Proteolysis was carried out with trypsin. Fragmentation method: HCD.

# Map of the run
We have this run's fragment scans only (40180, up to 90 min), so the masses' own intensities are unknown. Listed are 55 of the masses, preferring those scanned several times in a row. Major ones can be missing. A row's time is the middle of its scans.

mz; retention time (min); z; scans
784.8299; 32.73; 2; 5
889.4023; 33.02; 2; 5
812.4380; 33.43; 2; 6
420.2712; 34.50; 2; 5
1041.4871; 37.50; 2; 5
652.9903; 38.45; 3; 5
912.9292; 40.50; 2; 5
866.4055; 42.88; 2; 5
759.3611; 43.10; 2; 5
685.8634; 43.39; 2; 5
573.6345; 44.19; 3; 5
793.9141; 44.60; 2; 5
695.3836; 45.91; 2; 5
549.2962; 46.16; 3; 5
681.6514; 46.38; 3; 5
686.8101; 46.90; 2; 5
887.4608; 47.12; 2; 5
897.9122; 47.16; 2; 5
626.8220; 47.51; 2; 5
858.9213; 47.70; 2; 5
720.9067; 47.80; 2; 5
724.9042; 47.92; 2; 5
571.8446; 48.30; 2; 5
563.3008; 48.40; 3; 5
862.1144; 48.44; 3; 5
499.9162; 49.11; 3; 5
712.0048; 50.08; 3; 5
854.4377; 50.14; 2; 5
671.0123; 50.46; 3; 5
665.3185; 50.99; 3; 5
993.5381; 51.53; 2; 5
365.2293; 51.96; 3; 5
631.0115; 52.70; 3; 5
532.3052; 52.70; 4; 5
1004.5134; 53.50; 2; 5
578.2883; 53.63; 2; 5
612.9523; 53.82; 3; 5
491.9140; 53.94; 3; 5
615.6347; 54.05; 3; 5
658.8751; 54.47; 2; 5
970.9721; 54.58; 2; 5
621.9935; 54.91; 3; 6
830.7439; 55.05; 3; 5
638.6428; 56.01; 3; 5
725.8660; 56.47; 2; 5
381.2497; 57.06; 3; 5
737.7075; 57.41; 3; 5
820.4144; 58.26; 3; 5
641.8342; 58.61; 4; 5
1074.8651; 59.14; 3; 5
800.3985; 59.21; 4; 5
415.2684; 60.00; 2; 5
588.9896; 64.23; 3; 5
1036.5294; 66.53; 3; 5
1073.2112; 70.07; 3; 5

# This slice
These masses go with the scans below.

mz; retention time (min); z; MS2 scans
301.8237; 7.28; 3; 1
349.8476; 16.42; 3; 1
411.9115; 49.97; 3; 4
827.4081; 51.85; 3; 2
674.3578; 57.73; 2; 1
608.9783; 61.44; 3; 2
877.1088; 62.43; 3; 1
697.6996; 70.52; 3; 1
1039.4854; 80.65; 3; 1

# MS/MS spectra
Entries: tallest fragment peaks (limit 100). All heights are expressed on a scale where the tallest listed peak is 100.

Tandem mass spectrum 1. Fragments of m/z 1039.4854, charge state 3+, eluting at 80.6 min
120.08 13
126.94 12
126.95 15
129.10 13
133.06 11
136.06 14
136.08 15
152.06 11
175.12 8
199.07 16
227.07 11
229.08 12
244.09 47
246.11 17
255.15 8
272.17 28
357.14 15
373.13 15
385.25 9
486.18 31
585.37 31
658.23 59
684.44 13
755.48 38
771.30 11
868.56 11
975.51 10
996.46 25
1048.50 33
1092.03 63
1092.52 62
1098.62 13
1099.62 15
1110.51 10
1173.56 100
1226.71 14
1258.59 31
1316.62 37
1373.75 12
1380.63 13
Explained peaks:
* 120.08 = imm. F
* 136.08 = imm. Y
* 175.12 = y1
* 229.08 = b2
* 244.09 = int. DQ
* 255.15 = y2-NH3
* 272.17 = y2
* 357.14 = b3
* 373.13 = int. DQE
* 385.25 = y3
* 486.18 = b4
* 585.37 = y5
* 658.23 = b6
* 684.44 = y6
* 755.48 = y7
* 771.30 = b7
* 868.56 = y8
* 996.46 = y17-NH3^2
* 1048.50 = y18^2
* 1092.03 = y19^2
* 1098.62 = y10
* 1099.62 = y10+i
* 1173.56 = y20^2
* 1226.71 = y11
* 1258.59 = y22^2
* 1373.75 = y12
* 1380.63 = y24^2
Possible peptides:
1) (ac)-ADQEDGLYSSEFDDEFKDDIAVSLLPR | 90%

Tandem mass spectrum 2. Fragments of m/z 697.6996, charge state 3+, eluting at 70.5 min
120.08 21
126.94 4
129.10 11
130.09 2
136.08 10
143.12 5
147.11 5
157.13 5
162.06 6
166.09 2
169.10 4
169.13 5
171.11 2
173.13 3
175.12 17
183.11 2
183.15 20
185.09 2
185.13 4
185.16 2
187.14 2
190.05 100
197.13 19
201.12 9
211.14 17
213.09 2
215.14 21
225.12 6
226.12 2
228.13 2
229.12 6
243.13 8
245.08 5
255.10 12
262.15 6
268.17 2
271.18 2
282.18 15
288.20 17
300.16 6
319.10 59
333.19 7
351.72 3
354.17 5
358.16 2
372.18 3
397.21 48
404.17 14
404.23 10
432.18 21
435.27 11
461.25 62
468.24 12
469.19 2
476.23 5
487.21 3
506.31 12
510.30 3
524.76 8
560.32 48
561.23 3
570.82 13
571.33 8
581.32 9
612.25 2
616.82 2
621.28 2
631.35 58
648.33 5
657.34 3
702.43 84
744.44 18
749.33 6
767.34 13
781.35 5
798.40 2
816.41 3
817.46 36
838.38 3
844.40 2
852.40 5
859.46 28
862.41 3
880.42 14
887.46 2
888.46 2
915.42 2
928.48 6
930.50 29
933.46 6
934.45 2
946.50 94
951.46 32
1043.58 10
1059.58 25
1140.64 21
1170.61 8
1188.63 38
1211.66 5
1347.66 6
Explained peaks:
* 120.08 = imm. F
* 143.12 = a2
* 171.11 = b2
* 175.12 = y1
* 228.13 = int. AVG
* 262.15 = y2
* 271.18 = a3
* 282.18 = int. IAP
* 300.16 = int. LAD
* 333.19 = y3
* 397.21 = int. PLAD
* 404.23 = y4
* 461.25 = y5
* 560.32 = y6
* 570.82 = y12^2
* 631.35 = y7
* 744.44 = y8
* 749.33 = b7-H2O
* 767.34 = b7
* 859.46 = y9
* 862.41 = b8-H2O
* 880.42 = b8
* 887.46 = b9-CH4SO
* 888.46 = y18-NH3^2
* 930.50 = y10
* 933.46 = b9-H2O
* 951.46 = b9
* 1043.58 = y11
* 1140.64 = y12
* 1211.66 = y13
* 1347.66 = b13
Possible peptides:
1) VAQM(ox)SSFIAPLADLAVGAASR | 99%

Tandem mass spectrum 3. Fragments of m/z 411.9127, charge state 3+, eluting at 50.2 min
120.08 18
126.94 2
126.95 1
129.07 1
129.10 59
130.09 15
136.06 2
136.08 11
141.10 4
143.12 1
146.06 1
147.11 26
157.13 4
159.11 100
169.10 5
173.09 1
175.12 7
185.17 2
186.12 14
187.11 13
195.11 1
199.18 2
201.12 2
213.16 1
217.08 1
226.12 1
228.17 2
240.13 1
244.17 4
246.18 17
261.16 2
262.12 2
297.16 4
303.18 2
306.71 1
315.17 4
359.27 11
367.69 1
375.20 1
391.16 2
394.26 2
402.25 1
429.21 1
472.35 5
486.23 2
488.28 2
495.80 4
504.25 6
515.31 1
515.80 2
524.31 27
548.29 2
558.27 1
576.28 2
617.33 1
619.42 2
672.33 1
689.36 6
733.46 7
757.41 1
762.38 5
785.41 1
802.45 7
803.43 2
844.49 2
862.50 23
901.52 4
Explained peaks:
* 120.08 = imm. F
* 129.10 = y1-H2O
* 130.09 = y1-NH3
* 147.11 = y1
* 159.11 = a2
* 169.10 = b2-H2O
* 185.17 = int. IV-CO
* 186.12 = int. GK
* 187.11 = b2
* 213.16 = int. IV
* 226.12 = b3-H2O
* 228.17 = y2-H2O
* 246.18 = y2
* 261.16 = int. FI
* 262.12 = int. NF
* 297.16 = int. GKE-H2O
* 315.17 = int. GKE
* 359.27 = y3
* 375.20 = int. NFI
* 391.16 = int. ENF
* 429.21 = int. GKEN
* 472.35 = y4
* 488.28 = int. NFII
* 495.80 = y8^2
* 504.25 = int. ENFI
* 515.31 = y9-H2O^2
* 515.80 = y9-NH3^2
* 524.31 = y9^2
* 619.42 = y5
* 733.46 = y6
* 762.38 = b7
* 844.49 = y7-H2O
* 862.50 = y7
Possible peptides:
1) SVGKENFIIVK | 80%
2) SVGKENFLIVK | 15%

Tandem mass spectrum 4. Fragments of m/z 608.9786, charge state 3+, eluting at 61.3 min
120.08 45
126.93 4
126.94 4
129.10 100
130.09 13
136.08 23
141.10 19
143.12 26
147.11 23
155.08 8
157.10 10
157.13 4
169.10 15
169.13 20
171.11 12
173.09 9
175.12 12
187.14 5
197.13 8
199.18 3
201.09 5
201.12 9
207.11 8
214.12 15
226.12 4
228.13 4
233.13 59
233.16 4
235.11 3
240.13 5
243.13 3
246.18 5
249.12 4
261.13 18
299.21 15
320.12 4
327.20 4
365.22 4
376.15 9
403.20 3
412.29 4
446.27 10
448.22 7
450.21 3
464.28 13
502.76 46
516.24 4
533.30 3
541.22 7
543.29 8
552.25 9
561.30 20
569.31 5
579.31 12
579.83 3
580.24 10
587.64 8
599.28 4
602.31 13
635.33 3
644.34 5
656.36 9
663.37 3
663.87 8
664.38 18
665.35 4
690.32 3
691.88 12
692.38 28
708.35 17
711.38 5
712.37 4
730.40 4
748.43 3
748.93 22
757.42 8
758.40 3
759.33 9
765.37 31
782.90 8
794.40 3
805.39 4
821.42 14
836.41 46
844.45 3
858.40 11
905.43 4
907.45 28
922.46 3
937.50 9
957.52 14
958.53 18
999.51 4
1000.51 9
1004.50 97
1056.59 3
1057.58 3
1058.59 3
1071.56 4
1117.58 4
Explained peaks:
* 120.08 = imm. F
* 129.10 = y1-H2O
* 130.09 = y1-NH3
* 141.10 = int. PA-CO
* 143.12 = int. AV-CO
* 147.11 = y1
* 169.10 = int. PA
* 171.11 = int. AV
* 197.13 = b2-CH4SO
* 233.13 = a2
* 240.13 = int. PAA
* 246.18 = y2
* 261.13 = b2
* 299.21 = y3-H2O
* 320.12 = int. DGF
* 376.15 = b3
* 446.27 = y4-H2O
* 448.22 = int. DGFK
* 464.28 = y4
* 502.76 = y10^2
* 516.24 = b5-CH4SO
* 541.22 = int. PAAGED
* 552.25 = a5
* 561.30 = y5-H2O
* 579.31 = y5
* 580.24 = b5
* 587.64 = precursor-CH4SO^3
* 644.34 = b6-CH4SO
* 690.32 = b6-H2O
* 708.35 = b6
* 757.42 = b7-CH4SO
* 765.37 = y7
* 782.90 = y15^2
* 821.42 = b7
* 836.41 = y8
* 907.45 = y9
* 1004.50 = y10
* 1117.58 = b11
Possible peptides:
1) M(ox)LDGFKIPAAGEDFAVK | 99%

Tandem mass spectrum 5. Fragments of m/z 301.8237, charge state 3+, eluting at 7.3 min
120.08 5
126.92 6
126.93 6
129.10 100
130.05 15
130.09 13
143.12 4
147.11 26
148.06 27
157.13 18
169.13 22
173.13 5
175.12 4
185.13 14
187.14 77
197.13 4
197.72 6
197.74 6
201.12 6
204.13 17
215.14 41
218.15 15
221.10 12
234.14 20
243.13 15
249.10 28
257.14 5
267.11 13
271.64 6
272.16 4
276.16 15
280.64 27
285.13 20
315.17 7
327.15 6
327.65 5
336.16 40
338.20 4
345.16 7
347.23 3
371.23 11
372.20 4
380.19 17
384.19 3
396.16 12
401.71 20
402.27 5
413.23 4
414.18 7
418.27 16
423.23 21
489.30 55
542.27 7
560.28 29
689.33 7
Explained peaks:
* 120.08 = imm. F
* 130.05 = y1-H2O
* 148.06 = y1
* 187.14 = a2
* 197.13 = b2-H2O
* 215.14 = b2
* 271.64 = y4-H2O^2
* 276.16 = y2
* 280.64 = y4^2
* 336.16 = y5-H2O^2
* 345.16 = y5^2
* 380.19 = int. LEH
* 396.16 = int. EHF-H2O
* 401.71 = y6^2
* 414.18 = int. EHF
* 423.23 = y3
* 542.27 = y4-H2O
* 560.28 = y4
* 689.33 = y5
Possible peptides:
1) TLEHFKE | 99%

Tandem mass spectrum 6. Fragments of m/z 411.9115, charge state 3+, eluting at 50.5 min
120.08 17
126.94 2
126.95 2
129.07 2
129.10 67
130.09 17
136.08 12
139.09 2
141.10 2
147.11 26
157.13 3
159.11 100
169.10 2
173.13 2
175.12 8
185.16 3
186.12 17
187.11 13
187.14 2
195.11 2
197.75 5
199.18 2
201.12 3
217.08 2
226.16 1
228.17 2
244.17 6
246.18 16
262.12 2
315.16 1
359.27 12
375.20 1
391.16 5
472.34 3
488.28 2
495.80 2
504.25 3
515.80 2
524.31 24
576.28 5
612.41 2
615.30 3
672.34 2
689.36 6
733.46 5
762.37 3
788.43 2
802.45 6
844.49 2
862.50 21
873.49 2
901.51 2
Explained peaks:
* 120.08 = imm. F
* 129.10 = y1-H2O
* 130.09 = y1-NH3
* 147.11 = y1
* 159.11 = a2
* 169.10 = b2-H2O
* 186.12 = int. GK
* 187.11 = b2
* 228.17 = y2-H2O
* 246.18 = y2
* 262.12 = int. NF
* 315.16 = int. GKE
* 359.27 = y3
* 391.16 = int. ENF
* 472.34 = y4
* 488.28 = int. NFII
* 495.80 = y8^2
* 504.25 = int. ENFI
* 515.80 = y9-NH3^2
* 524.31 = y9^2
* 615.30 = b6
* 733.46 = y6
* 762.37 = b7
* 844.49 = y7-H2O
* 862.50 = y7
Possible peptides:
1) SVGKENFIIVK | 80%
2) SVGKENFLIVK | 15%

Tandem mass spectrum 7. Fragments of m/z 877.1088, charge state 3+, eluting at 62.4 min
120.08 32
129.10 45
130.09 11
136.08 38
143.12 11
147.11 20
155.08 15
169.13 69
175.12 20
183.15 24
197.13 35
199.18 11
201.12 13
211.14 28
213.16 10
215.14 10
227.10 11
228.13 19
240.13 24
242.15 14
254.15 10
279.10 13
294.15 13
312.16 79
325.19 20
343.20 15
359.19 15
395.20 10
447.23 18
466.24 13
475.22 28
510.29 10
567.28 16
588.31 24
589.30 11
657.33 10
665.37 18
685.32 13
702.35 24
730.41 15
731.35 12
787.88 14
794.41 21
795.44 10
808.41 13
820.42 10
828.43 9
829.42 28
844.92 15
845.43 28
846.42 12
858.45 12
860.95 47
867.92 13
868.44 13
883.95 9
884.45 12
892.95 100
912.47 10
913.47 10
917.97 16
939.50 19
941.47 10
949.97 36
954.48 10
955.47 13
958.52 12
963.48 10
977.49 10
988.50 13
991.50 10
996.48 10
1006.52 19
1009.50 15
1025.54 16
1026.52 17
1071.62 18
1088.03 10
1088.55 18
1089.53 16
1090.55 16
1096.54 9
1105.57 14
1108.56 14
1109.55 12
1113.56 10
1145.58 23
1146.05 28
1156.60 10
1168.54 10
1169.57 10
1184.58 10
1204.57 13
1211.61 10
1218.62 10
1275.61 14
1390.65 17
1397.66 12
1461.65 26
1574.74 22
Explained peaks:
* 129.10 = y1-H2O
* 130.09 = y1-NH3
* 136.08 = imm. Y
* 147.11 = y1
* 228.13 = int. GGI
* 240.13 = b3
* 294.15 = y2
* 312.16 = int. PVD
* 325.19 = int. LNP
* 343.20 = int. GITA
* 395.20 = y3
* 466.24 = y4
* 475.22 = int. PVDY
* 510.29 = int. PIIAD
* 567.28 = y5
* 588.31 = int. PVDYL
* 702.35 = int. PVDYLN
* 730.41 = y8-CH4SO
* 731.35 = y15^2
* 787.88 = y16^2
* 794.41 = y8
* 829.42 = y24^3
* 860.95 = y18-CH4SO^2
* 883.95 = y18-H2O^2
* 884.45 = y18-NH3^2
* 892.95 = y18^2
* 913.47 = a9
* 917.97 = b18^2
* 941.47 = b9
* 949.97 = y19^2
* 988.50 = y10
* 1006.52 = y20^2
* 1025.54 = y11-CH4SO
* 1088.03 = y21^2
* 1089.53 = y11
* 1108.56 = b23-H2O^2
* 1204.57 = y12
* 1211.61 = y13-CH4SO
* 1275.61 = y13
* 1397.66 = y15-CH4SO
* 1461.65 = y15
* 1574.74 = y16
Possible peptides:
1) AAPVDYLNPIIADADTGHGGITATM(ox)K at M+1 | 99%

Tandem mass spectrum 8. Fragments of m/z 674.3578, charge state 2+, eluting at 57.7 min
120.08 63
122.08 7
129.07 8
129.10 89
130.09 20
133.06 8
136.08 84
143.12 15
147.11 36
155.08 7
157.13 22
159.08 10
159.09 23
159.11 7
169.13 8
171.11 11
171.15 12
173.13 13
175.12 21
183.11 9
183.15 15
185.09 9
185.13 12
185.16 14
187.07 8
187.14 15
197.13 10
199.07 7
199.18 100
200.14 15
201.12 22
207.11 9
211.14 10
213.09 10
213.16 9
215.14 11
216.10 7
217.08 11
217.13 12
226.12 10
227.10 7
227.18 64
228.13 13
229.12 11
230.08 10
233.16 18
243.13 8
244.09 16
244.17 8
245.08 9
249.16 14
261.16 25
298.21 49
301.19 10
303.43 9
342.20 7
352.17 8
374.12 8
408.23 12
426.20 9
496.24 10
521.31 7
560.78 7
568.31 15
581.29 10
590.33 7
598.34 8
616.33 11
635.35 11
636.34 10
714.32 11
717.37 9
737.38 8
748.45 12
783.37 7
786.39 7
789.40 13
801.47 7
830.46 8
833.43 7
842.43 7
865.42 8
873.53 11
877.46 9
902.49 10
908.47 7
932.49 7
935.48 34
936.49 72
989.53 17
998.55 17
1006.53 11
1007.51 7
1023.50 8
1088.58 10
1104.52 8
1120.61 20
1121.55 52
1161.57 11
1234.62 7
Explained peaks:
* 120.08 = imm. F
* 129.10 = y1-H2O
* 130.09 = y1-NH3
* 147.11 = y1
* 199.18 = a2
* 227.18 = b2
* 261.16 = y2
* 342.20 = b3
* 374.12 = int. DEE
* 408.23 = y3
* 521.31 = y4
* 635.35 = y5
* 748.45 = y6
* 877.46 = y7
* 1006.53 = y8
* 1104.52 = y9-NH3
* 1121.55 = y9
* 1234.62 = y10
Possible peptides:
1) LLDEEINLFNK | 90%

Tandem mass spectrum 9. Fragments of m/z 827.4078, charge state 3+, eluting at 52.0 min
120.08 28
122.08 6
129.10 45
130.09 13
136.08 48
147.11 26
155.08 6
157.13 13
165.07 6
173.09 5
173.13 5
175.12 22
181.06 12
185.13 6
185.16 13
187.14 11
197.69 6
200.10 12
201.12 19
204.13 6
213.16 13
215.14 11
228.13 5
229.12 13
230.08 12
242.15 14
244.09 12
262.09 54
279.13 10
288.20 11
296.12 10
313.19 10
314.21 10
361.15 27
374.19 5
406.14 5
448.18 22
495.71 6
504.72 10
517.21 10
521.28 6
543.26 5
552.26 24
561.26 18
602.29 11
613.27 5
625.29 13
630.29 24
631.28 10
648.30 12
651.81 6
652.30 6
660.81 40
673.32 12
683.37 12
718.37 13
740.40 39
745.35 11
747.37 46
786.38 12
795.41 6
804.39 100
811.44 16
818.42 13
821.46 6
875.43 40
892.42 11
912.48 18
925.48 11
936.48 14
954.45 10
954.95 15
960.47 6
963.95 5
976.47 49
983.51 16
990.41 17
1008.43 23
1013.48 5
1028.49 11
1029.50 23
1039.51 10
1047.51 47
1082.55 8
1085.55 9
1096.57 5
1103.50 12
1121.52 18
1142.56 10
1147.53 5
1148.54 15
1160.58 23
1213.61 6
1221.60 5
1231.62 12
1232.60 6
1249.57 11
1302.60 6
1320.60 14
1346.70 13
Explained peaks:
* 129.10 = y1-H2O
* 130.09 = y1-NH3
* 147.11 = y1
* 155.08 = int. GP
* 157.13 = int. AI-CO
* 173.09 = int. AT
* 173.13 = int. SI-CO
* 185.13 = int. AI
* 187.14 = int. TI-CO
* 200.10 = int. QA
* 201.12 = int. SI
* 215.14 = int. TI
* 228.13 = int. QV
* 242.15 = int. IQ
* 262.09 = b2
* 313.19 = int. IQA
* 361.15 = b3
* 374.19 = y6^2
* 448.18 = b4
* 517.21 = b5-H2O
* 521.28 = y4
* 630.29 = b6-H2O
* 631.28 = b6-NH3
* 648.30 = b6
* 683.37 = y6-CH4SO
* 740.40 = y7-CH4SO
* 747.37 = y6
* 786.38 = y7-H2O
* 804.39 = y7
* 875.43 = y8
* 912.48 = y9-CH4SO
* 976.47 = y9
* 983.51 = y10-CH4SO
* 990.41 = b10-H2O
* 1008.43 = b10
* 1029.50 = y10-H2O
* 1047.51 = y10
* 1103.50 = b11-H2O
* 1121.52 = b11
* 1213.61 = y12-H2O
* 1249.57 = b12
* 1302.60 = b13-H2O
* 1320.60 = b13
Possible peptides:
1) NM(ox)VSSIGSDTIQAIATAGPEM(ox)QVK | 99%

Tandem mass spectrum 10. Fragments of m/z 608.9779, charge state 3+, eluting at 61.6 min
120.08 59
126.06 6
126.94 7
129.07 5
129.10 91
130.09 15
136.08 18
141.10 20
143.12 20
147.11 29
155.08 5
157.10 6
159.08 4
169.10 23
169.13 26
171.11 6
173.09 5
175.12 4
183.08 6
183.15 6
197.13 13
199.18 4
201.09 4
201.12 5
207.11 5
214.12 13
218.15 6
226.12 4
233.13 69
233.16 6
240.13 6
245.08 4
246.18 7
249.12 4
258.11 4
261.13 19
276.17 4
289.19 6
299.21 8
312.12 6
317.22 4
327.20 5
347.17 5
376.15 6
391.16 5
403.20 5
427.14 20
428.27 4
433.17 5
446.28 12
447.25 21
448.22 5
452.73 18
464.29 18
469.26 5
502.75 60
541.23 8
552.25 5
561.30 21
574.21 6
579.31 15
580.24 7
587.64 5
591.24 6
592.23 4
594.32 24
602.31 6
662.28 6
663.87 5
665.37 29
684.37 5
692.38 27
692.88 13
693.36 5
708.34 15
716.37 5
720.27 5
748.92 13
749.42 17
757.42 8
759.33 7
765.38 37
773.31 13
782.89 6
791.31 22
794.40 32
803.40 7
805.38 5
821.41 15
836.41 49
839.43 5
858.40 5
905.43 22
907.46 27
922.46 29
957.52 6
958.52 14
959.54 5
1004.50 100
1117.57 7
Same precursor as scan 4 and at about the same time. Shared peaks include that scan's y4, y5, y7, y8, y9, y10, y10^2 and y15^2.
Explained peaks:
* 120.08 = imm. F
* 129.07 = int. AG
* 129.10 = y1-H2O
* 130.09 = y1-NH3
* 141.10 = int. PA-CO
* 143.12 = int. AV-CO
* 147.11 = y1
* 169.10 = int. PA
* 171.11 = int. AV
* 197.13 = b2-CH4SO
* 233.13 = a2
* 240.13 = int. PAA
* 245.08 = int. ED
* 246.18 = y2
* 258.11 = int. AGE
* 261.13 = b2
* 276.17 = int. FK
* 299.21 = y3-H2O
* 317.22 = y3
* 376.15 = b3
* 433.17 = b4
* 447.25 = y4-NH3
* 448.22 = int. DGFK
* 464.29 = y4
* 502.75 = y10^2
* 561.30 = y5-H2O
* 579.31 = y5
* 580.24 = b5
* 587.64 = precursor-CH4SO^3
* 708.34 = b6
* 757.42 = b7-CH4SO
* 765.38 = y7
* 782.89 = y15^2
* 803.40 = b7-H2O
* 821.41 = b7
* 836.41 = y8
* 839.43 = y16^2
* 907.46 = y9
* 1004.50 = y10
* 1117.57 = b11
Possible peptides:
1) M(ox)LDGFKIPAAGEDFAVK | 99%
Looks chimeric with: EAEDFQAIQEAFSAAAK/3 at m/z 609.29, with b2 201.09, y2 218.15, y3 289.19, b5 592.23, y6 594.32, y8 794.40, y9 922.46

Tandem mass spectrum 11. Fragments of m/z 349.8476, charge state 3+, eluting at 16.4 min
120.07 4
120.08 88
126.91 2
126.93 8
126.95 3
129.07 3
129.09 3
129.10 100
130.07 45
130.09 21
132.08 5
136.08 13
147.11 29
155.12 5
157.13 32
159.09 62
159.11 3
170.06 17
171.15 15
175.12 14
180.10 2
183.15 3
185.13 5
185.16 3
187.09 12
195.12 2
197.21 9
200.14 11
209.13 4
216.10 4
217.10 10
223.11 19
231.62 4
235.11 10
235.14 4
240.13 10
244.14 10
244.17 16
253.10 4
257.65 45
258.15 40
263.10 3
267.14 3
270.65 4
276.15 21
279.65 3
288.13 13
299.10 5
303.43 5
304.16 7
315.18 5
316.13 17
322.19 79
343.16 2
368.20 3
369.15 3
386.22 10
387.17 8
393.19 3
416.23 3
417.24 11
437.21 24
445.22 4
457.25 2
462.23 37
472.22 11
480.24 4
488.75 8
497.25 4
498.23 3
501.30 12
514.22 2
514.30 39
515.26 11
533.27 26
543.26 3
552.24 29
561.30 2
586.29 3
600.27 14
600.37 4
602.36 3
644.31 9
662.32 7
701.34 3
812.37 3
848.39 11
Explained peaks:
* 129.10 = y1-H2O
* 130.09 = y1-NH3
* 147.11 = y1
* 159.09 = imm. W
* 200.14 = b2
* 223.11 = y3-NH3^2
* 231.62 = y3^2
* 258.15 = y2-H2O
* 267.14 = y4^2
* 276.15 = y2
* 368.20 = b3-H2O
* 369.15 = int. WEA-H2O
* 386.22 = b3
* 387.17 = int. WEA
* 445.22 = y3-NH3
* 462.23 = y3
* 480.24 = y7-NH3^2
* 488.75 = y7^2
* 497.25 = b4-H2O
* 498.23 = b4-NH3
* 515.26 = b4
* 533.27 = y4
* 586.29 = b5
* 644.31 = y5-H2O
* 662.32 = y5
* 848.39 = y6
Possible peptides:
1) AKWEAWEK | 99%

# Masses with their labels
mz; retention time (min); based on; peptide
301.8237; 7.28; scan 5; TLEHFKE
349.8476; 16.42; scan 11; AKWEAWEK
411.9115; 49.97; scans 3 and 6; SVGKENFIIVK (I or L uncertain)
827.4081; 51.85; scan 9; NM(ox)VSSIGSDTIQAIATAGPEM(ox)QVK
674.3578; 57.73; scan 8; LLDEEINLFNK
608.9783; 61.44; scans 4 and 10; M(ox)LDGFKIPAAGEDFAVK
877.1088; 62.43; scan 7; AAPVDYLNPIIADADTGHGGITATM(ox)K at M+1
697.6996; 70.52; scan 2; VAQM(ox)SSFIAPLADLAVGAASR
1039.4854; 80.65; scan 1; (ac)-ADQEDGLYSSEFDDEFKDDIAVSLLPR